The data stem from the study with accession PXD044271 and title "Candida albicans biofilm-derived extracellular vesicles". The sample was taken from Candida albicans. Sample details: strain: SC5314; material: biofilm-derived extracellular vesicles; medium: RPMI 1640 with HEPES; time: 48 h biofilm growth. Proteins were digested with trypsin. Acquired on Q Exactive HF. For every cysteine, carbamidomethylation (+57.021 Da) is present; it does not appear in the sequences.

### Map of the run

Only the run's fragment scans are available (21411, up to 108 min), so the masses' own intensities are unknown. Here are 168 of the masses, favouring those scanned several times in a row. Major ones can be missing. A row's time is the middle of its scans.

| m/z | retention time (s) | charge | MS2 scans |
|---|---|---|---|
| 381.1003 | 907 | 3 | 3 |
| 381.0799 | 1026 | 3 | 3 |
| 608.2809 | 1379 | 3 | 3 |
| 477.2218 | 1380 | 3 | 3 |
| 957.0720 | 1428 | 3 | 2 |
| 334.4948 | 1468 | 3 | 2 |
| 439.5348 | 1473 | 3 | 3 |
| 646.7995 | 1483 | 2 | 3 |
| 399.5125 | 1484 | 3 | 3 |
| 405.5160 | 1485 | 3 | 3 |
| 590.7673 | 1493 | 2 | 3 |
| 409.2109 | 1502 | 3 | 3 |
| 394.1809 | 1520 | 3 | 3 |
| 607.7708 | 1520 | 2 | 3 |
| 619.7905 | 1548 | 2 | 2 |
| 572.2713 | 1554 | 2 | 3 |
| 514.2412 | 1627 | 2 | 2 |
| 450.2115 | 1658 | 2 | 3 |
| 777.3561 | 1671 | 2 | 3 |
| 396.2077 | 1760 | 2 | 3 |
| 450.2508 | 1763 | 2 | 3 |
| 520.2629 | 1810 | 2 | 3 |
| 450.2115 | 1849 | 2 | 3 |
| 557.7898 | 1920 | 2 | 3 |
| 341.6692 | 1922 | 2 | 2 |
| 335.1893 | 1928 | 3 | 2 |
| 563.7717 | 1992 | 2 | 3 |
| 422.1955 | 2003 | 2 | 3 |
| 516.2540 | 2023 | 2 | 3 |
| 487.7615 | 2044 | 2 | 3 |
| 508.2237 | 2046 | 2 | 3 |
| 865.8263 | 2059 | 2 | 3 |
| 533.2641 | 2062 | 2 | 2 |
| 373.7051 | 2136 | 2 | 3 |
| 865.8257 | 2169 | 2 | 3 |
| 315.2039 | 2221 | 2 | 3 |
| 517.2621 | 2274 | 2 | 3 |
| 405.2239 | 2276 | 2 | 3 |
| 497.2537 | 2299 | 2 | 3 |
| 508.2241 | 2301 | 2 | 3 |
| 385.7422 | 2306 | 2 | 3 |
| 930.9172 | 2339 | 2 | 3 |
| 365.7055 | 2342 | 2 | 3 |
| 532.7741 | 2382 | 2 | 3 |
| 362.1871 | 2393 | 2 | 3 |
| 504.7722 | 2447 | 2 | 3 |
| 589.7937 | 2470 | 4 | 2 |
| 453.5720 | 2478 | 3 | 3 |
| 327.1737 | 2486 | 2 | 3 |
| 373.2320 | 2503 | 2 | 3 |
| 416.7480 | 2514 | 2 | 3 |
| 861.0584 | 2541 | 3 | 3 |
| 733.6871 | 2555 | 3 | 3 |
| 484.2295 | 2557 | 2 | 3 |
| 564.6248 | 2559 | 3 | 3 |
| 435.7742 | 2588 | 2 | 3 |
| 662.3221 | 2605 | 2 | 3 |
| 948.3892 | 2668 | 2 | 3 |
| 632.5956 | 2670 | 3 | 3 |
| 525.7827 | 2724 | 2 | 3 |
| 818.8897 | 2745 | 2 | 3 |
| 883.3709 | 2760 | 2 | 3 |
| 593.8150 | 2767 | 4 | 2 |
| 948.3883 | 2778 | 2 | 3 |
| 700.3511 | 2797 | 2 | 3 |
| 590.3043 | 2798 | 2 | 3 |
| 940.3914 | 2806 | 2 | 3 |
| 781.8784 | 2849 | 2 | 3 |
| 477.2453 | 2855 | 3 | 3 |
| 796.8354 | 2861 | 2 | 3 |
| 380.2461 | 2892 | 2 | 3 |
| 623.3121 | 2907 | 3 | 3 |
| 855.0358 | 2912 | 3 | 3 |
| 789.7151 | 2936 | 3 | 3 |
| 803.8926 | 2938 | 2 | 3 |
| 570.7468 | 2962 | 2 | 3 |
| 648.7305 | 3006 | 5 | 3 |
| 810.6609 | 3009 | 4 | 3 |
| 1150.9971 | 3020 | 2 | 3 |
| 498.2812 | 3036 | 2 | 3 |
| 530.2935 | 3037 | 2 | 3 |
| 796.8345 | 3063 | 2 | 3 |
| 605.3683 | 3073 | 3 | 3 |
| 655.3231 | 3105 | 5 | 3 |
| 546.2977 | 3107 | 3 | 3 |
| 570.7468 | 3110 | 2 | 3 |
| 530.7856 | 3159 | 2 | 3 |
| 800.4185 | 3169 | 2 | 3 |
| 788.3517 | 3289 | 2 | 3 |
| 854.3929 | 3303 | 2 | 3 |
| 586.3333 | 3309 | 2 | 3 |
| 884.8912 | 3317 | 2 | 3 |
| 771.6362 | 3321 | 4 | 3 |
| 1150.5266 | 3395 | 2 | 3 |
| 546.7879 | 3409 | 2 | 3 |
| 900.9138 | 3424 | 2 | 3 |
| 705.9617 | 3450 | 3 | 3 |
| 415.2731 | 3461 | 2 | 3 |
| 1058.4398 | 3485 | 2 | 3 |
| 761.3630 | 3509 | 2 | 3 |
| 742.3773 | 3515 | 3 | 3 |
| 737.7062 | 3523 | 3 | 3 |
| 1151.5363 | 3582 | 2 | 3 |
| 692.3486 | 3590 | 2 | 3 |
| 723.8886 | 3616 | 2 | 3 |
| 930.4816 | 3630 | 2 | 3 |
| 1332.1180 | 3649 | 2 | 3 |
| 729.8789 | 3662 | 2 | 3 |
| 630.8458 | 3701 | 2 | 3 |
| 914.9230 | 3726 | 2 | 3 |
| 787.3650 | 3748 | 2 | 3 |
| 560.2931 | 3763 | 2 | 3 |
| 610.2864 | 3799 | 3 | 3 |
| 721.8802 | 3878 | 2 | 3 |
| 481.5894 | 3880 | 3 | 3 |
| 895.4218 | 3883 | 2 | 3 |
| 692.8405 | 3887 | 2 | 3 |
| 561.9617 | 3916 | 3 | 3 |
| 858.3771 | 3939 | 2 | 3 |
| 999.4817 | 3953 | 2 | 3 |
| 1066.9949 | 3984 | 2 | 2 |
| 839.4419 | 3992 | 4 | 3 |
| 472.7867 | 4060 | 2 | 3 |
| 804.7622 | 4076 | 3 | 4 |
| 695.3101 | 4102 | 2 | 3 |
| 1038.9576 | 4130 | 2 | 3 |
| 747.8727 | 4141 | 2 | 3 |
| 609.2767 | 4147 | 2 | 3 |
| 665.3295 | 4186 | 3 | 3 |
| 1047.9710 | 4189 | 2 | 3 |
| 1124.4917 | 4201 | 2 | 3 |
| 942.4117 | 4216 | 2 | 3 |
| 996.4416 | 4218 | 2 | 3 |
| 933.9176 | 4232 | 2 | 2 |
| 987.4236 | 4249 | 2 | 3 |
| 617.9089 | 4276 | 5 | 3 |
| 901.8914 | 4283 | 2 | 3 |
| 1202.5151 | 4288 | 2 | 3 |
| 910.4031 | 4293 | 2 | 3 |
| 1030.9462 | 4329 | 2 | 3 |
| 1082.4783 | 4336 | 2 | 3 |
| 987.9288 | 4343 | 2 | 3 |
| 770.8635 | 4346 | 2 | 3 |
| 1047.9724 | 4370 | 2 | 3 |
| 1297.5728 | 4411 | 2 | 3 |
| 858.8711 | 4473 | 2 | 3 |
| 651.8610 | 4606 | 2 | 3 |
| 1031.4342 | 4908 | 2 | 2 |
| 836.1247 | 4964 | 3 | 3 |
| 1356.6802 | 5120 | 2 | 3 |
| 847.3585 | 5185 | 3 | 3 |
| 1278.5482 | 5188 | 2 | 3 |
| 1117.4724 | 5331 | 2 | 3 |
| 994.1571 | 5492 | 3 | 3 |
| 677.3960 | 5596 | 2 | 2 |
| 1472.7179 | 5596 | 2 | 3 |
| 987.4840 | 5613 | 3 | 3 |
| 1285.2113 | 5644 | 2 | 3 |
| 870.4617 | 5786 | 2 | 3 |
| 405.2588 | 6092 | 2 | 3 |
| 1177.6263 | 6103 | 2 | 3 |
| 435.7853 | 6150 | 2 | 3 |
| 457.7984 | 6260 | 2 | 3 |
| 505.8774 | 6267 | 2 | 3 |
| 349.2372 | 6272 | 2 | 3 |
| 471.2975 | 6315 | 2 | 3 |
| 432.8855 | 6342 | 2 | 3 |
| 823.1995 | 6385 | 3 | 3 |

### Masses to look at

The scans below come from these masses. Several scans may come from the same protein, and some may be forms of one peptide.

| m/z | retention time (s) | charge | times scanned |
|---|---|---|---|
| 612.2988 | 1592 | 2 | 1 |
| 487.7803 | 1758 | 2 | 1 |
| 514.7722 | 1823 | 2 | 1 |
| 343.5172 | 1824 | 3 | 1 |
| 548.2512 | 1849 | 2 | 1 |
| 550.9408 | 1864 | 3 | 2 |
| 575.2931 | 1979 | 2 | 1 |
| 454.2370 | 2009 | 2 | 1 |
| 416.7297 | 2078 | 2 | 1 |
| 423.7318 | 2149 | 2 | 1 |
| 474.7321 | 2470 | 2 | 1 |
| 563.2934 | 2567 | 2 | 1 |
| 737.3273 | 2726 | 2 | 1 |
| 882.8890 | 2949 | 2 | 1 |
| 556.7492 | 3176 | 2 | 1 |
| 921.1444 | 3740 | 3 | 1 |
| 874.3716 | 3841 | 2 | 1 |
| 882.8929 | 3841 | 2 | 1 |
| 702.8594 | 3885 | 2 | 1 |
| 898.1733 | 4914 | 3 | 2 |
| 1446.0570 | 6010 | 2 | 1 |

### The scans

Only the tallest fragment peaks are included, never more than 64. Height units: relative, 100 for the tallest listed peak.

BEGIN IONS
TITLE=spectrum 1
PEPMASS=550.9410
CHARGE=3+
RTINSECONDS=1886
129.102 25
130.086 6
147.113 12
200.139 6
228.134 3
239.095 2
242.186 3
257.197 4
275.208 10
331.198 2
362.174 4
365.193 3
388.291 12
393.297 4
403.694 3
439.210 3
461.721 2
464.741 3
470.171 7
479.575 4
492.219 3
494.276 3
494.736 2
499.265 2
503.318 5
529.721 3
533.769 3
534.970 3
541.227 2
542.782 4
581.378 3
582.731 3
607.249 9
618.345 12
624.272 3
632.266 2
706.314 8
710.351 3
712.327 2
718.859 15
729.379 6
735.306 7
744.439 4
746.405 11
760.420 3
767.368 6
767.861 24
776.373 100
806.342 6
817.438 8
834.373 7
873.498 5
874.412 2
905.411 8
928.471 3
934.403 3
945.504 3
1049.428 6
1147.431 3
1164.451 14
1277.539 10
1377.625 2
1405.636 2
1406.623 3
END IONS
Explained peaks: 147.113 = y1, 275.208 = y2, 388.291 = y3, 503.318 = y4, 618.345 = y5, 746.405 = y6, 817.438 = y7, 945.504 = y8, 718.859 = y12^2+, 479.575 = y12^3+, 776.373 = y13^2+, 706.314 = b6, 834.373 = b7, 905.411 = b8, 632.266 = b11^2+, 129.102 = y1-H2O, 130.086 = y1-NH3, 257.197 = y2-H2O, 729.379 = y6-NH3, 365.193 = y6-NH3^2+, 928.471 = y8-NH3, 464.741 = y8-NH3^2+, 710.351 = y12-NH3^2+, 767.368 = y13-H2O^2+, 767.861 = y13-NH3^2+, 242.186 = IK internal, 492.219 = N(deam)GRY internal
Ranking:
  VN(deam)GRYDQAQDDIKK: almost certain

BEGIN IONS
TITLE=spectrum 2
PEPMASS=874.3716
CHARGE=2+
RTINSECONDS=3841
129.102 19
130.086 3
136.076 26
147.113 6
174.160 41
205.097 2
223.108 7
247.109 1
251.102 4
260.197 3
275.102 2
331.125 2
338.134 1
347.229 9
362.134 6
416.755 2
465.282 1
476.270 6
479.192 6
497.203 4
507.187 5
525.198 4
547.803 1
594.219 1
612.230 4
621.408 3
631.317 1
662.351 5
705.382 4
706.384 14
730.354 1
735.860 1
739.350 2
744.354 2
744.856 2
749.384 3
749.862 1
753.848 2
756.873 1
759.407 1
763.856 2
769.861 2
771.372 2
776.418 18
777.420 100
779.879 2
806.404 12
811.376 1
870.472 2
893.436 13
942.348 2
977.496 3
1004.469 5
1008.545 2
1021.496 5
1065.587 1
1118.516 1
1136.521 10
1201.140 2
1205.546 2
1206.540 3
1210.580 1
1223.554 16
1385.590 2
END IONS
Explained peaks: 147.113 = y1, 260.197 = y2, 347.229 = y3, 476.270 = y4, 662.351 = y5, 749.384 = y6, 806.404 = y7, 893.436 = y8, 1021.496 = y9, 1136.521 = y10, 1223.554 = y11, 275.102 = b2, 362.134 = b3, 525.198 = b4, 612.230 = b5, 942.348 = b8, 129.102 = y1-H2O, 130.086 = y1-NH3, 1004.469 = y9-NH3, 1118.516 = y10-H2O, 1205.546 = y11-H2O, 507.187 = b4-H2O, 594.219 = b5-H2O, 247.109 = a2, 497.203 = a4, 331.125 = SDQ internal, 338.134 = SYS internal, 136.076 = immonium Y, 1206.540 = y11-H2O 13C
Ranking:
  (pyro)-QYSYSDQSGSWESIK: highly likely

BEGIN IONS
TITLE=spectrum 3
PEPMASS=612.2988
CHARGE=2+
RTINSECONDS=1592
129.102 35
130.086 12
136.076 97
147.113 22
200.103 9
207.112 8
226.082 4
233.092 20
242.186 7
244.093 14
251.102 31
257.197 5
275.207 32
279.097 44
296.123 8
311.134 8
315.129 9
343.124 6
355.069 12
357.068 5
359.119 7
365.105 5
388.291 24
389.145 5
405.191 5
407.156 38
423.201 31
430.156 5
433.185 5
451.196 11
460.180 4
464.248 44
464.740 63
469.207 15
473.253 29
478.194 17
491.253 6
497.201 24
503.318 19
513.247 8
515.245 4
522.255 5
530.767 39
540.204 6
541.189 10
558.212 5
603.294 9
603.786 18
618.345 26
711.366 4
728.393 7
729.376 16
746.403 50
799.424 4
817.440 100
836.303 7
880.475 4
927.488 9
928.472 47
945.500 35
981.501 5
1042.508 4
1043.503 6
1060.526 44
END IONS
Against scan 1, the neutral mass is about 427.22 Da lighter. Recurring here: scan 1's y1, y2, y3, y4, y5, y6, y7 and y8. Shifted by that mass: that scan's b6 to 279.097 (b2 here), b7 to 407.156 (b3 here), b8 to 478.194 (b4 here).
Explained peaks: 147.113 = y1, 275.207 = y2, 388.291 = y3, 503.318 = y4, 618.345 = y5, 746.403 = y6, 817.440 = y7, 945.500 = y8, 473.253 = y8^2+, 1060.526 = y9, 530.767 = y9^2+, 279.097 = b2, 407.156 = b3, 478.194 = b4, 836.303 = b7, 129.102 = y1-H2O, 130.086 = y1-NH3, 257.197 = y2-H2O, 728.393 = y6-H2O, 729.376 = y6-NH3, 799.424 = y7-H2O, 927.488 = y8-H2O, 928.472 = y8-NH3, 464.248 = y8-H2O^2+, 464.740 = y8-NH3^2+, 1042.508 = y9-H2O, 1043.503 = y9-NH3, 522.255 = y9-NH3^2+, 389.145 = b3-H2O, 460.180 = b4-H2O, 251.102 = a2, 603.294 = prec-H2O^2+, 603.786 = prec-NH3^2+, 200.103 = QA internal, 242.186 = IK internal, 244.093 = DQ internal, 315.129 = DQA internal, 359.119 = QDD internal, 430.156 = AQDD internal, 136.076 = immonium Y
Ranking:
  YDQAQDDIKK: almost certain

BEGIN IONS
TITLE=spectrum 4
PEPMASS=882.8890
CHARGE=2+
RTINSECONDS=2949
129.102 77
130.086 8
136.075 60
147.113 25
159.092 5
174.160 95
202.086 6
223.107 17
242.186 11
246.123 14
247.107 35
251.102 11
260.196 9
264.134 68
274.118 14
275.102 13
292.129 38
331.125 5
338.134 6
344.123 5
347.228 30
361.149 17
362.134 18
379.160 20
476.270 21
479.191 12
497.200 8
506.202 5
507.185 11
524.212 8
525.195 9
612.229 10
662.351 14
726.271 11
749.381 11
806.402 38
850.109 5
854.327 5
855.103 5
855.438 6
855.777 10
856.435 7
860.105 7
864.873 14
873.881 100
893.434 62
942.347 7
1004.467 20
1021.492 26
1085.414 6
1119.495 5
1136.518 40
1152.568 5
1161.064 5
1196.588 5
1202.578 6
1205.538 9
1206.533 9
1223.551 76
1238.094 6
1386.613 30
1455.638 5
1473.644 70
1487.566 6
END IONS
Against scan 2, this peptide measures about 17.03 Da heavier. Recurring here: scan 2's y4, y5, y6, y7, y8, y9, y10 and y11. Moved by the same mass: scan 2's b2 to 292.129, b3 to 379.160.
Explained peaks: 147.113 = y1, 260.196 = y2, 347.228 = y3, 476.270 = y4, 662.351 = y5, 749.381 = y6, 806.402 = y7, 893.434 = y8, 1021.492 = y9, 1136.518 = y10, 1223.551 = y11, 1386.613 = y12, 1473.644 = y13, 292.129 = b2, 379.160 = b3, 129.102 = y1-H2O, 130.086 = y1-NH3, 242.186 = y2-H2O, 1004.467 = y9-NH3, 1119.495 = y10-NH3, 1205.538 = y11-H2O, 1206.533 = y11-NH3, 1455.638 = y13-H2O, 274.118 = b2-H2O, 275.102 = b2-NH3, 361.149 = b3-H2O, 362.134 = b3-NH3, 524.212 = b4-H2O, 525.195 = b4-NH3, 612.229 = b5-NH3, 726.271 = b6-H2O, 854.327 = b7-H2O, 942.347 = b8-NH3, 1085.414 = b10-H2O, 1487.566 = b13-H2O, 264.134 = a2, 873.881 = prec-H2O^2+, 223.107 = YS-CO internal, 251.102 = YS internal, 331.125 = SDQ internal, 338.134 = SYS internal, 136.075 = immonium Y, 159.092 = immonium W
Ranking:
  QYSYSDQSGSWESIK: almost certain

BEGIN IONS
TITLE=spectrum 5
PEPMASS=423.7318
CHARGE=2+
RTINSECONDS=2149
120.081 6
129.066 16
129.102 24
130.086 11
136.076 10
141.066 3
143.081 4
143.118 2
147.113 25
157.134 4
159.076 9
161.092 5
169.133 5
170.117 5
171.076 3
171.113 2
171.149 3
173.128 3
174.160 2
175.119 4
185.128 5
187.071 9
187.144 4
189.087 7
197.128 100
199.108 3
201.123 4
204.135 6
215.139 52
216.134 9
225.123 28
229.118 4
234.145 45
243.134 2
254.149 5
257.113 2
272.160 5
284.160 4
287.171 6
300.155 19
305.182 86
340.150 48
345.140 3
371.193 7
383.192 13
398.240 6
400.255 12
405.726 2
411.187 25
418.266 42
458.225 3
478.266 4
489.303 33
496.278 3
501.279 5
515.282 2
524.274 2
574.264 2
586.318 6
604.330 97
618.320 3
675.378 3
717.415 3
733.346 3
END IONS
Explained peaks: 147.113 = y1, 234.145 = y2, 305.182 = y3, 418.266 = y4, 489.303 = y5, 604.330 = y6, 717.415 = y7, 243.134 = b2, 129.102 = y1-H2O, 130.086 = y1-NH3, 216.134 = y2-H2O, 287.171 = y3-H2O, 400.255 = y4-H2O, 201.123 = y4-NH3^2+, 586.318 = y6-H2O, 225.123 = b2-H2O, 340.150 = b3-H2O, 411.187 = b4-H2O, 524.274 = b5-H2O, 215.139 = a2, 141.066 = AS-H2O internal, 157.134 = AI-CO internal, 159.076 = AS internal, 185.128 = AI internal, 187.071 = DA internal, 229.118 = ID internal, 254.149 = IAS-H2O internal, 272.160 = IAS internal, 300.155 = IDA internal, 371.193 = DAIA internal
Ranking:
  EIDAIASK: almost certain

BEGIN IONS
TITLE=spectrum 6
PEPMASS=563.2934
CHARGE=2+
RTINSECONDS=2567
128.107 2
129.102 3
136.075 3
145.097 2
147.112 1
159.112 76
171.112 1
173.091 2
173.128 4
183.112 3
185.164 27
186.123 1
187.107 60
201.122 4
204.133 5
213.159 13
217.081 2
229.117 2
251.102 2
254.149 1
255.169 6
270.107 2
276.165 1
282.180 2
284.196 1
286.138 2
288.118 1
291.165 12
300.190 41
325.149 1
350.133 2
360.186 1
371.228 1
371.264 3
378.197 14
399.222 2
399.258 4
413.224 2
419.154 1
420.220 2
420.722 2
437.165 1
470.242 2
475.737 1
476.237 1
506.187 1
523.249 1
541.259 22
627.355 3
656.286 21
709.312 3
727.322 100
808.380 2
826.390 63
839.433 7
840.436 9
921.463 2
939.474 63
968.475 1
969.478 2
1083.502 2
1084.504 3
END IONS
Explained peaks: 147.112 = y1, 204.133 = y2, 291.165 = y3, 378.197 = y4, 541.259 = y5, 656.286 = y6, 727.322 = y7, 826.390 = y8, 939.474 = y9, 470.242 = y9^2+, 187.107 = b2, 300.190 = b3, 399.258 = b4, 129.102 = y1-H2O, 186.123 = y2-H2O, 360.186 = y4-H2O, 523.249 = y5-H2O, 709.312 = y7-H2O, 808.380 = y8-H2O, 921.463 = y9-H2O, 282.180 = b3-H2O, 159.112 = a2, 371.264 = a4, 171.112 = VA internal, 185.164 = VL-CO internal, 213.159 = VL internal, 251.102 = YS internal, 284.196 = LVA internal, 286.138 = VAD internal, 350.133 = ADY internal, 399.222 = LVAD internal, 437.165 = ADYS internal, 136.075 = immonium Y
Ranking:
  SVLVADYSSGK: almost certain

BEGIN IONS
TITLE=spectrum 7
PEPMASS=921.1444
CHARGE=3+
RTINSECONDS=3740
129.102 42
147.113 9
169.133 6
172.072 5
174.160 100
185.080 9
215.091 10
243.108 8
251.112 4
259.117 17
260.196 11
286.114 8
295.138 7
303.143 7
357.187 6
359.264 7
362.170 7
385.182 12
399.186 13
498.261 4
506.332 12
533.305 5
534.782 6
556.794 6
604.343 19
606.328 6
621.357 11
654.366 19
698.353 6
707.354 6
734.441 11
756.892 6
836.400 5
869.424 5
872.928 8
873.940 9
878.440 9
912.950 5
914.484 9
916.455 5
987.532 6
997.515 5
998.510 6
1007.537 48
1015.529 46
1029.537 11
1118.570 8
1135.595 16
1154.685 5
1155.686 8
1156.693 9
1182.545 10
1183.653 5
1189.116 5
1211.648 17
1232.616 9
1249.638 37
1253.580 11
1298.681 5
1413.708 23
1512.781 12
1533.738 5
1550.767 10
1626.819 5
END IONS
Explained peaks: 147.113 = y1, 260.196 = y2, 359.264 = y3, 506.332 = y4, 621.357 = y5, 734.441 = y6, 1007.537 = y9, 1135.595 = y10, 1249.638 = y11, 1550.767 = y14, 873.940 = y16^2+, 1189.116 = y21^2+, 172.072 = b2, 286.114 = b3, 385.182 = b4, 498.261 = b5, 654.366 = b6, 914.484 = b8, 1015.529 = b9, 556.794 = b10^2+, 1211.648 = b11, 606.328 = b11^2+, 1298.681 = b12, 1413.708 = b13, 707.354 = b13^2+, 1512.781 = b14, 756.892 = b14^2+, 1626.819 = b15, 129.102 = y1-H2O, 1118.570 = y10-NH3, 1232.616 = y11-NH3, 1533.738 = y14-NH3, 997.515 = b9-H2O, 998.510 = b9-NH3, 698.353 = b13-H2O^2+, 869.424 = b16-NH3^2+, 912.950 = b17-NH3^2+, 357.187 = a4, 987.532 = a9, 1183.653 = a11, 243.108 = NQ internal, 362.170 = PYT internal, 399.186 = PVSD internal
Ranking:
  GNNVIRPYTPVSDVNQSGEIDFVIK: almost certain

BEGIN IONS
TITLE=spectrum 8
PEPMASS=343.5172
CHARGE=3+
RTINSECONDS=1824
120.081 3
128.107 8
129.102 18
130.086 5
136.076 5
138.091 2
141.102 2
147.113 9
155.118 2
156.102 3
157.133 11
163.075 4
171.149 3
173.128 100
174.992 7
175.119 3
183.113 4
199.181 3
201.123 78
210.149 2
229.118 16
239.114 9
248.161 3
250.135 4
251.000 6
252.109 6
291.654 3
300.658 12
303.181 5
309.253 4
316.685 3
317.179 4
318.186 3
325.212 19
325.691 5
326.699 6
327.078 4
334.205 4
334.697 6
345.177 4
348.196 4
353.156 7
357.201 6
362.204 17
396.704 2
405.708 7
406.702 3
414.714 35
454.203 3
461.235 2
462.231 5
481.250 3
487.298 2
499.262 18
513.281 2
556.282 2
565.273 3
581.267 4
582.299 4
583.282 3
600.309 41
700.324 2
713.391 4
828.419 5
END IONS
Explained peaks: 147.113 = y1, 248.161 = y2, 362.204 = y3, 499.262 = y4, 250.135 = y4^2+, 600.309 = y5, 300.658 = y5^2+, 713.391 = y6, 357.201 = y6^2+, 828.419 = y7, 414.714 = y7^2+, 201.123 = b2, 129.102 = y1-H2O, 130.086 = y1-NH3, 345.177 = y3-NH3, 481.250 = y4-H2O, 582.299 = y5-H2O, 583.282 = y5-NH3, 291.654 = y5-H2O^2+, 348.196 = y6-H2O^2+, 405.708 = y7-H2O^2+, 183.113 = b2-H2O, 173.128 = a2, 229.118 = ID internal, 239.114 = TH internal, 252.109 = HN internal, 353.156 = THN internal, 454.203 = THNT internal
Ranking:
  SIDLTHNTK: almost certain

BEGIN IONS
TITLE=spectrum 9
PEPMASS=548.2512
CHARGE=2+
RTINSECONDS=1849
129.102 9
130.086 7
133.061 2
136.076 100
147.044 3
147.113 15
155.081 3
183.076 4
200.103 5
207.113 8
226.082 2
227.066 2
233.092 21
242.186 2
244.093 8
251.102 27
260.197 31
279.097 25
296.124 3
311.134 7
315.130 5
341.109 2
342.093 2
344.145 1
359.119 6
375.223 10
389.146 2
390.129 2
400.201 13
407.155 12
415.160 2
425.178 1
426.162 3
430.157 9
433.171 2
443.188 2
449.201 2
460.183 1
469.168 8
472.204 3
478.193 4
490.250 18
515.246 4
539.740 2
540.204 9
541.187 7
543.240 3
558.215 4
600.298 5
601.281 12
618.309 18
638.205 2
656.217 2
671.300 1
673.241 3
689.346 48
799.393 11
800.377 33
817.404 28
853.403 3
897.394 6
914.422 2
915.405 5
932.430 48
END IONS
Relative to scan 3, the neutral mass is about 128.10 Da lighter. Recurring here: scan 3's b2, b3, b4 and y1. Shifted by that mass: that scan's y3 to 260.197 (y2 here), y4 to 375.223 (y3 here), y5 to 490.250 (y4 here), y6 to 618.309 (y5 here), y7 to 689.346 (y6 here).
Explained peaks: 147.113 = y1, 260.197 = y2, 375.223 = y3, 490.250 = y4, 618.309 = y5, 689.346 = y6, 817.404 = y7, 932.430 = y8, 279.097 = b2, 407.155 = b3, 478.193 = b4, 129.102 = y1-H2O, 130.086 = y1-NH3, 242.186 = y2-H2O, 600.298 = y5-H2O, 601.281 = y5-NH3, 799.393 = y7-H2O, 800.377 = y7-NH3, 400.201 = y7-H2O^2+, 914.422 = y8-H2O, 915.405 = y8-NH3, 389.146 = b3-H2O, 390.129 = b3-NH3, 460.183 = b4-H2O, 251.102 = a2, 539.740 = prec-NH3^2+, 200.103 = QA internal, 244.093 = DQ internal, 315.130 = DQA internal, 344.145 = DDI internal, 359.119 = QDD internal, 430.157 = AQDD internal, 443.188 = DQAQ internal, 472.204 = QDDI internal, 136.076 = immonium Y
Ranking:
  YDQAQDDIK: almost certain

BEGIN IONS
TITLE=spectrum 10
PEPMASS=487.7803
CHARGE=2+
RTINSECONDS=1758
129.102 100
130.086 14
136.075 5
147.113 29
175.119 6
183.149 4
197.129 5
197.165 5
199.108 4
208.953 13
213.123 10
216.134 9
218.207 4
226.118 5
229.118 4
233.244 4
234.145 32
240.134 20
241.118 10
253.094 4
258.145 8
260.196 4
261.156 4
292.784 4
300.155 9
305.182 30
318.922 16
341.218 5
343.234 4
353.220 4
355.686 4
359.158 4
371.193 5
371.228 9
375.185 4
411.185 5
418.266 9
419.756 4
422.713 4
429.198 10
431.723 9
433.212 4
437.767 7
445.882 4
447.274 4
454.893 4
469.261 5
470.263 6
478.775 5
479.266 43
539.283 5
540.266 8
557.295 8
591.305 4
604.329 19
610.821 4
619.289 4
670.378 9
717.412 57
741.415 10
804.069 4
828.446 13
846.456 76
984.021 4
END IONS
Compared with scan 5, the neutral mass is about 128.10 Da heavier. Shared peaks include scan 5's y1, y2, y3, y4, y6 and y7. Shifted by that mass: that scan's b2 to 371.228 (b3 here).
Explained peaks: 147.113 = y1, 234.145 = y2, 305.182 = y3, 418.266 = y4, 604.329 = y6, 717.412 = y7, 846.456 = y8, 258.145 = b2, 371.228 = b3, 557.295 = b5, 670.378 = b6, 741.415 = b7, 828.446 = b8, 129.102 = y1-H2O, 130.086 = y1-NH3, 216.134 = y2-H2O, 240.134 = b2-H2O, 241.118 = b2-NH3, 353.220 = b3-H2O, 539.283 = b5-H2O, 540.266 = b5-NH3, 343.234 = a3, 478.775 = prec-H2O^2+, 479.266 = prec-NH3^2+, 229.118 = ID internal, 300.155 = IDA internal, 371.193 = DAIA internal, 429.198 = EIDA internal
Ranking:
  KEIDAIASK: almost certain

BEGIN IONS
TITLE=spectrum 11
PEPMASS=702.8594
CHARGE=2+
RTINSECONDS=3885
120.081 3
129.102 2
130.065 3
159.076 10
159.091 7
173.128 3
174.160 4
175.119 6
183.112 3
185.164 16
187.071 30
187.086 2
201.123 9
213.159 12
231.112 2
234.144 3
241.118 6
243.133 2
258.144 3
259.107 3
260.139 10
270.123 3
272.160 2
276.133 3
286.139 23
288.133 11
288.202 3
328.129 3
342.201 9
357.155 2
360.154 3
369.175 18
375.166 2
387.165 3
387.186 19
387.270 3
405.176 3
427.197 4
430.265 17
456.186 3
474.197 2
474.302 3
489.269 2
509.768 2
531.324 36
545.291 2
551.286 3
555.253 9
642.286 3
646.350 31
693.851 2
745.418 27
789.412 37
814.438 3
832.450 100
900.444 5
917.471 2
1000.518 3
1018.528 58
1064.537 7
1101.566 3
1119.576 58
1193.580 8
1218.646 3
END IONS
Explained peaks: 175.119 = y1, 288.202 = y2, 387.270 = y3, 474.302 = y4, 531.324 = y5, 646.350 = y6, 745.418 = y7, 832.450 = y8, 1018.528 = y9, 509.768 = y9^2+, 1119.576 = y10, 1218.646 = y11, 187.071 = b2, 286.139 = b3, 387.186 = b4, 814.438 = y8-H2O, 1000.518 = y9-H2O, 1101.566 = y10-H2O, 551.286 = y10-H2O^2+, 369.175 = b4-H2O, 555.253 = b5-H2O, 642.286 = b6-H2O, 159.076 = a2, 258.144 = a3, 693.851 = prec-H2O^2+, 173.128 = VT-CO internal, 183.112 = VT-H2O internal, 185.164 = VI-CO internal, 201.123 = VT internal, 213.159 = VI internal, 260.139 = TW-CO internal, 270.123 = TW-H2O internal, 272.160 = AVT internal, 288.133 = TW internal, 357.155 = TWS-H2O internal, 375.166 = TWS internal, 159.091 = immonium W
Ranking:
  DAVTWSVDGSVIR: almost certain

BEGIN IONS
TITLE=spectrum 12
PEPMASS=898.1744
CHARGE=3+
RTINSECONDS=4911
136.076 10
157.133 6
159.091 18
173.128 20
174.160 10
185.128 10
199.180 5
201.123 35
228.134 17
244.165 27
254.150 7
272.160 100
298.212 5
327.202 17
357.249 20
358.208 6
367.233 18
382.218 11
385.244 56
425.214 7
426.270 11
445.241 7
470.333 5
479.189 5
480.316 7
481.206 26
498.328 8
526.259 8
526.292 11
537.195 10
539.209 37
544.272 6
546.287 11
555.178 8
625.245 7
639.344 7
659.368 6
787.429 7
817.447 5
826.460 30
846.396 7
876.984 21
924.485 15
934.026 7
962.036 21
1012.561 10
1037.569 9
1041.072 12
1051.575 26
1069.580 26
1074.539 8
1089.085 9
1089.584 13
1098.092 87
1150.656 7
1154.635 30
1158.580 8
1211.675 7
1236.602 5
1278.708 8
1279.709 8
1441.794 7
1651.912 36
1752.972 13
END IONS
Explained peaks: 244.165 = y2, 358.208 = y3, 445.241 = y4, 546.287 = y5, 659.368 = y6, 787.429 = y7, 924.485 = y8, 1037.569 = y9, 1150.656 = y10, 1278.708 = y11, 1651.912 = y14, 826.460 = y14^2+, 1752.972 = y15, 876.984 = y15^2+, 962.036 = y17^2+, 1012.561 = y18^2+, 1041.072 = y19^2+, 1069.580 = y20^2+, 1098.092 = y21^2+, 1154.635 = y22^2+, 201.123 = b2, 272.160 = b3, 385.244 = b4, 498.328 = b5, 817.447 = y14-H2O^2+, 1089.085 = y21-H2O^2+, 1089.584 = y21-NH3^2+, 254.150 = b3-H2O, 367.233 = b4-H2O, 480.316 = b5-H2O, 173.128 = a2, 357.249 = a4, 470.333 = a5, 157.133 = IA-CO internal, 185.128 = IA internal, 228.134 = IGG internal, 298.212 = IAL internal, 136.076 = immonium Y, 1279.709 = y11 13C
Ranking:
  SIALIGGGTGITPLYQLLHQITSNPK: almost certain

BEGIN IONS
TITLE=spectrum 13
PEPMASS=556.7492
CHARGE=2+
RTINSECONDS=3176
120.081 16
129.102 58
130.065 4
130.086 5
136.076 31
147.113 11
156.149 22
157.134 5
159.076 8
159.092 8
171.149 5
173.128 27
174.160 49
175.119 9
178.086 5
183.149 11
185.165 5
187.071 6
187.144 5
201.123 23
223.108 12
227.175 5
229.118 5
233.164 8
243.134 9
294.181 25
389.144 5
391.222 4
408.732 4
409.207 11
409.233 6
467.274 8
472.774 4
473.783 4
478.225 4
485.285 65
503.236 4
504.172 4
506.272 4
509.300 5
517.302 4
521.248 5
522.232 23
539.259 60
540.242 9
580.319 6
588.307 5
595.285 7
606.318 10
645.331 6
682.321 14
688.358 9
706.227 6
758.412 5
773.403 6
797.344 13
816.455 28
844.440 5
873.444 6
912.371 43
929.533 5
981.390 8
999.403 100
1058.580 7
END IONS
Explained peaks: 147.113 = y1, 294.181 = y2, 409.207 = y3, 595.285 = y4, 682.321 = y5, 797.344 = y6, 912.371 = y7, 999.403 = y8, 201.123 = b2, 129.102 = y1-H2O, 130.086 = y1-NH3, 981.390 = y8-H2O, 173.128 = a2, 389.144 = DSW internal, 504.172 = DDSW internal, 120.081 = immonium F, 159.092 = immonium W
Ranking:
  ISDDSWDFK: almost certain

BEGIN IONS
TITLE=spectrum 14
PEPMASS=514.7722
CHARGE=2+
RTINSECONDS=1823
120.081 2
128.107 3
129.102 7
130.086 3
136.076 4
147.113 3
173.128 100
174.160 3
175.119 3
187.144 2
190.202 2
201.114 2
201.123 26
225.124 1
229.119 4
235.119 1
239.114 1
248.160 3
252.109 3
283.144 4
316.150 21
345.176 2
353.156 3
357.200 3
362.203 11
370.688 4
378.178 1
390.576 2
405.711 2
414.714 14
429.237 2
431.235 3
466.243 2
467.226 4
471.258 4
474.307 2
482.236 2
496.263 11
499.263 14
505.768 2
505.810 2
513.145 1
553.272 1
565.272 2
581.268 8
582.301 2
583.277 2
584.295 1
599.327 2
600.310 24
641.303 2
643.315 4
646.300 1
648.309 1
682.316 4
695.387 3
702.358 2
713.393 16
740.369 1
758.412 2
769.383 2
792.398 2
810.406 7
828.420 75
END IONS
The same neutral mass as scan 8, in a different charge state and at about the same time. Shared peaks include that scan's y2, y3, y4, y5, y6, y6^2+, y7 and y7^2+.
Explained peaks: 147.113 = y1, 248.160 = y2, 362.203 = y3, 499.263 = y4, 600.310 = y5, 713.393 = y6, 357.200 = y6^2+, 828.420 = y7, 414.714 = y7^2+, 471.258 = y8^2+, 201.123 = b2, 316.150 = b3, 429.237 = b4, 129.102 = y1-H2O, 130.086 = y1-NH3, 345.176 = y3-NH3, 482.236 = y4-NH3, 582.301 = y5-H2O, 583.277 = y5-NH3, 695.387 = y6-H2O, 810.406 = y7-H2O, 405.711 = y7-H2O^2+, 173.128 = a2, 505.768 = prec-H2O^2+, 229.119 = ID internal, 239.114 = TH internal, 252.109 = HN internal, 353.156 = THN internal, 466.243 = LTHN internal, 467.226 = DLTH internal
Ranking:
  SIDLTHNTK: almost certain

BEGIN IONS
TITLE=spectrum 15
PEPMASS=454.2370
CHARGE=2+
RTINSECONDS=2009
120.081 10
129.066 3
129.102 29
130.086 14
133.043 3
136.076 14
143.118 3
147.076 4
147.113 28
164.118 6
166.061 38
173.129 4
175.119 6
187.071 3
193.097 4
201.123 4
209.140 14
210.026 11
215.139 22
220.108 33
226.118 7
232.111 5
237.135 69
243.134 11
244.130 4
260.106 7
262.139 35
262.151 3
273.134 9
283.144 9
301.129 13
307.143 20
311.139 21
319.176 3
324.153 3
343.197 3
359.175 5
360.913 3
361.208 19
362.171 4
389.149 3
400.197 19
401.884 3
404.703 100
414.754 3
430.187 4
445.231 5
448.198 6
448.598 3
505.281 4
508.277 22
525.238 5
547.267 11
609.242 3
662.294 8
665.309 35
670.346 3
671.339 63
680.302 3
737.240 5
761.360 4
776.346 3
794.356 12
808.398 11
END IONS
Explained peaks: 147.113 = y1, 262.139 = y2, 361.208 = y3, 508.277 = y4, 671.339 = y5, 808.398 = y6, 404.703 = y6^2+, 237.135 = b2, 400.197 = b3, 547.267 = b4, 761.360 = b6, 129.102 = y1-H2O, 130.086 = y1-NH3, 244.130 = y2-H2O, 343.197 = y3-H2O, 209.140 = a2, 445.231 = prec-H2O^2+, 273.134 = HY-CO internal, 283.144 = YF-CO internal, 301.129 = HY internal, 311.139 = YF internal, 362.171 = FVD internal, 448.198 = HYF internal, 525.238 = YFVD internal, 120.081 = immonium F, 136.076 = immonium Y
Ranking:
  VHYFVDK: almost certain

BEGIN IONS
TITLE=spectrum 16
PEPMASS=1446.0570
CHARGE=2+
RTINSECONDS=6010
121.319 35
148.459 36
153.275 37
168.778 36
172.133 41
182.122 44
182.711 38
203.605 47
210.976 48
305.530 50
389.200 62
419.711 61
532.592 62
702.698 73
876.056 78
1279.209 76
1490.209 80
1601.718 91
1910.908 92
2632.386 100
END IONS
Explained peaks: nothing assigned
Ranking: unknown

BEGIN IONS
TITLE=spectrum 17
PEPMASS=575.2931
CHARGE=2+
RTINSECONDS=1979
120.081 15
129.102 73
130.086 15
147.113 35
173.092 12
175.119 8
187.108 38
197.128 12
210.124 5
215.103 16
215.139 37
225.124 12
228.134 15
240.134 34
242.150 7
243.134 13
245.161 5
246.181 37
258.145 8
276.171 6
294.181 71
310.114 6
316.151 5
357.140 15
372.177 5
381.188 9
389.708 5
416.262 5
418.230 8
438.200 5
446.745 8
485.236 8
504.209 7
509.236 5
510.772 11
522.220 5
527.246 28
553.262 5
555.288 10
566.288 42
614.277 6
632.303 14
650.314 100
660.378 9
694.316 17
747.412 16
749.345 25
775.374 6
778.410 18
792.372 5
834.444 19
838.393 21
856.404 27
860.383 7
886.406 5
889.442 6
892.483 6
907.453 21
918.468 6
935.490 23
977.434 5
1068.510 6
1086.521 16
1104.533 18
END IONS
Explained peaks: 147.113 = y1, 294.181 = y2, 553.262 = y5, 650.314 = y6, 778.410 = y7, 389.708 = y7^2+, 907.453 = y8, 510.772 = y9^2+, 243.134 = b2, 372.177 = b3, 856.404 = b8, 129.102 = y1-H2O, 130.086 = y1-NH3, 276.171 = y2-H2O, 632.303 = y6-H2O, 889.442 = y8-H2O, 225.124 = b2-H2O, 838.393 = b8-H2O, 215.139 = a2, 566.288 = prec-H2O^2+, 240.134 = EK-H2O internal, 258.145 = EK internal, 357.140 = PGSD internal, 504.209 = PGSDF internal, 120.081 = immonium F
Ranking:
  ELEKPGSDFK: almost certain

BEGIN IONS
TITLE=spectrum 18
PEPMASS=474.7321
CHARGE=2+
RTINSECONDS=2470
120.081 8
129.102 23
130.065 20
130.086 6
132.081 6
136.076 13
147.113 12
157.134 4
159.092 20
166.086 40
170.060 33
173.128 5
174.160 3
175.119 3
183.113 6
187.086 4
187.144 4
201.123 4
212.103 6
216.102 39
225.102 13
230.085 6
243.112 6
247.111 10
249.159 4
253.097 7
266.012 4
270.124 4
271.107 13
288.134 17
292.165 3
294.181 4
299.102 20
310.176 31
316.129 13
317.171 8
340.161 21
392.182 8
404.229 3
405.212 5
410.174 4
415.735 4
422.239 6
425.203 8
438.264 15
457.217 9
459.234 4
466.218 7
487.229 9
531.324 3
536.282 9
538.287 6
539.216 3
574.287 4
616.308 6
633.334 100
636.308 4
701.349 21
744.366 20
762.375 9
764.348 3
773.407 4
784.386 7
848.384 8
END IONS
Explained peaks: 147.113 = y1, 294.181 = y2, 422.239 = y3, 536.282 = y4, 633.334 = y5, 317.171 = y5^2+, 762.375 = y6, 316.129 = b2, 129.102 = y1-H2O, 130.086 = y1-NH3, 404.229 = y3-H2O, 405.212 = y3-NH3, 616.308 = y5-NH3, 744.366 = y6-H2O, 288.134 = a2, 466.218 = prec-NH3^2+, 340.161 = PNQ internal, 487.229 = PNQF internal, 120.081 = immonium F, 159.092 = immonium W
Ranking:
  WEPNQFK: almost certain

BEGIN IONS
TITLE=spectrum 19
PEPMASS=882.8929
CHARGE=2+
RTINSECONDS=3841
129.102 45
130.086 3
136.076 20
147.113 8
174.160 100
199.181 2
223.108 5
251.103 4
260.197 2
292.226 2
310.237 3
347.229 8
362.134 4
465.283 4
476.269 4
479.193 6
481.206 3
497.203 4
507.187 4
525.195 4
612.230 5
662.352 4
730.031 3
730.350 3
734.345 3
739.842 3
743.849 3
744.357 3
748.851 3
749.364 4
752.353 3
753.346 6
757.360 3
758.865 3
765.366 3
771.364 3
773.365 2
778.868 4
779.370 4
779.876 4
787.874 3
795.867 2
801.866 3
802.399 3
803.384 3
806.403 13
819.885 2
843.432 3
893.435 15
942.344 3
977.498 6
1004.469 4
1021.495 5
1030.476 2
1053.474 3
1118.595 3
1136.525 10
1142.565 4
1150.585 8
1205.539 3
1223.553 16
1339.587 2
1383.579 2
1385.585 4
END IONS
The same precursor as scan 4, but 15 min later. Shared peaks include that scan's y3, y4, y5, y7, y8, y9, y10 and y11.
Explained peaks: 147.113 = y1, 260.197 = y2, 347.229 = y3, 476.269 = y4, 662.352 = y5, 806.403 = y7, 893.435 = y8, 1021.495 = y9, 1136.525 = y10, 1223.553 = y11, 129.102 = y1-H2O, 130.086 = y1-NH3, 1004.469 = y9-NH3, 1205.539 = y11-H2O, 362.134 = b3-NH3, 525.195 = b4-NH3, 612.230 = b5-NH3, 942.344 = b8-NH3, 136.076 = immonium Y
Ranking:
  QYSYSDQSGSWESIK: almost certain

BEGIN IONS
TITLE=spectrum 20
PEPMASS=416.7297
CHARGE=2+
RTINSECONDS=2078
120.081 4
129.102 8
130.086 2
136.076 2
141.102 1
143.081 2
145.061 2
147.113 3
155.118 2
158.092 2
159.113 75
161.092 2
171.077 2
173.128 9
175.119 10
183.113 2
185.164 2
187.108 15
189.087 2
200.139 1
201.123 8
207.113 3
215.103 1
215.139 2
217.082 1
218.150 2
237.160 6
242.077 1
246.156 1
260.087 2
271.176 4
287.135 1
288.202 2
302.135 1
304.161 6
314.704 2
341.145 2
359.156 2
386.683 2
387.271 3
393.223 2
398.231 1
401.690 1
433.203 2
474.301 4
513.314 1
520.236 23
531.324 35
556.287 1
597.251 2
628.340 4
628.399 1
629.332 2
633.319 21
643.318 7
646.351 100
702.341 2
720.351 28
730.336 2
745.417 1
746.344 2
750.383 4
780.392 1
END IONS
Against scan 11, the neutral mass is about 572.26 Da lighter. The peaks in common include scan 11's y1, y2, y3, y4, y5, y6 and y7.
Explained peaks: 175.119 = y1, 288.202 = y2, 387.271 = y3, 474.301 = y4, 531.324 = y5, 646.351 = y6, 745.417 = y7, 187.108 = b2, 302.135 = b3, 359.156 = b4, 158.092 = y1-NH3, 271.176 = y2-NH3, 513.314 = y5-H2O, 628.340 = y6-H2O, 341.145 = b4-H2O, 159.113 = a2, 145.061 = GS internal, 215.103 = VD internal, 242.077 = DGS-H2O internal, 260.087 = DGS internal
Ranking:
  SVDGSVIR: almost certain

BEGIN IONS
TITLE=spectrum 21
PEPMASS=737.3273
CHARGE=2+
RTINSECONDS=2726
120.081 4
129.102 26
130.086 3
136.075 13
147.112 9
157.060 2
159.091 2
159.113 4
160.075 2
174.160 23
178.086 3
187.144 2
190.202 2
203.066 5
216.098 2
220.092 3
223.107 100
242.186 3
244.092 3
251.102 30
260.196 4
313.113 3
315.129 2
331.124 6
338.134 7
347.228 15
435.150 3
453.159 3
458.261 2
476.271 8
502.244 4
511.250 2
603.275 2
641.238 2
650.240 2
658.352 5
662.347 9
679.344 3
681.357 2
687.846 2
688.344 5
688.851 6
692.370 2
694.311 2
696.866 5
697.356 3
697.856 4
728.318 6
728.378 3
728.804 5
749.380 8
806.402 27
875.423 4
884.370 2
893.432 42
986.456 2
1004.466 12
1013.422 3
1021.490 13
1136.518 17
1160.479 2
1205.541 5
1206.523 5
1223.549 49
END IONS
Compared with scan 4, this peptide measures about 291.12 Da lighter. Shared peaks include that scan's y4, y5, y6, y7, y8, y9, y10 and y11.
Explained peaks: 147.112 = y1, 260.196 = y2, 347.228 = y3, 476.271 = y4, 662.347 = y5, 749.380 = y6, 806.402 = y7, 893.432 = y8, 1021.490 = y9, 511.250 = y9^2+, 1136.518 = y10, 1223.549 = y11, 251.102 = b2, 338.134 = b3, 453.159 = b4, 129.102 = y1-H2O, 130.086 = y1-NH3, 242.186 = y2-H2O, 458.261 = y4-H2O, 875.423 = y8-H2O, 1004.466 = y9-NH3, 502.244 = y9-H2O^2+, 1205.541 = y11-H2O, 1206.523 = y11-NH3, 603.275 = y11-H2O^2+, 435.150 = b4-H2O, 650.240 = b6-H2O, 223.107 = a2, 728.318 = prec-H2O^2+, 203.066 = SD internal, 216.098 = QS internal, 244.092 = DQ internal, 313.113 = SDQ-H2O internal, 331.124 = SDQ internal, 136.075 = immonium Y, 159.091 = immonium W
Ranking:
  SYSDQSGSWESIK: almost certain

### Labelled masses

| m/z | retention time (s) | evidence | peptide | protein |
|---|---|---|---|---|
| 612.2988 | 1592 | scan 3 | YDQAQDDIKK | CRH11 |
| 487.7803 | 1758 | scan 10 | KEIDAIASK | MCR1 |
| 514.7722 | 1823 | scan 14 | SIDLTHNTK | MCR1 |
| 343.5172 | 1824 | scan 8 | SIDLTHNTK | MCR1 |
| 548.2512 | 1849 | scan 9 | YDQAQDDIK | CRH11 |
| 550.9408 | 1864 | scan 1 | VN(deam)GRYDQAQDDIKK | CRH11 |
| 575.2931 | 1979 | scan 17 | ELEKPGSDFK | MCR1 |
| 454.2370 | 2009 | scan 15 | VHYFVDK | MCR1 |
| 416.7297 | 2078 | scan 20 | SVDGSVIR | CRH11 |
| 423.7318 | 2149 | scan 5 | EIDAIASK | MCR1 |
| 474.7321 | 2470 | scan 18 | WEPNQFK | MCR1 |
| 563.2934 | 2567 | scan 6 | SVLVADYSSGK | CRH11 |
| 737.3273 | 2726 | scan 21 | SYSDQSGSWESIK | CRH11 |
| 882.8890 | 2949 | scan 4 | QYSYSDQSGSWESIK | CRH11 |
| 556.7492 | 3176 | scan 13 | ISDDSWDFK | PDA1 |
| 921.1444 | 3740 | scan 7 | GNNVIRPYTPVSDVNQSGEIDFVIK | MCR1 |
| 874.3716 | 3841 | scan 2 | (pyro)-QYSYSDQSGSWESIK | CRH11 |
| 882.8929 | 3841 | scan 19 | QYSYSDQSGSWESIK | CRH11 |
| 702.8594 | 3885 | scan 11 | DAVTWSVDGSVIR | CRH11 |
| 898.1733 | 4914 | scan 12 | SIALIGGGTGITPLYQLLHQITSNPK | MCR1 |
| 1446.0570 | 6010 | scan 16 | unlabelled | - |

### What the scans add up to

- Scans 1, 2, 3, 4, 6, 9, 11, 19, 20 and 21: 8 peptides of Crh-like protein CRH11 (CRH11, Q5AFA2). These scans cover residues 170-182, 236-261 and 267-280 of its 453 residues.
- Scans 5, 7, 8, 10, 12, 14, 15, 17 and 18: 8 peptides of NADH-cytochrome b5 reductase 2 (MCR1, Q59M70). These scans cover residues 61-69, 99-123, 154-186, 207-215, 222-228 and 249-258 of its 301 residues.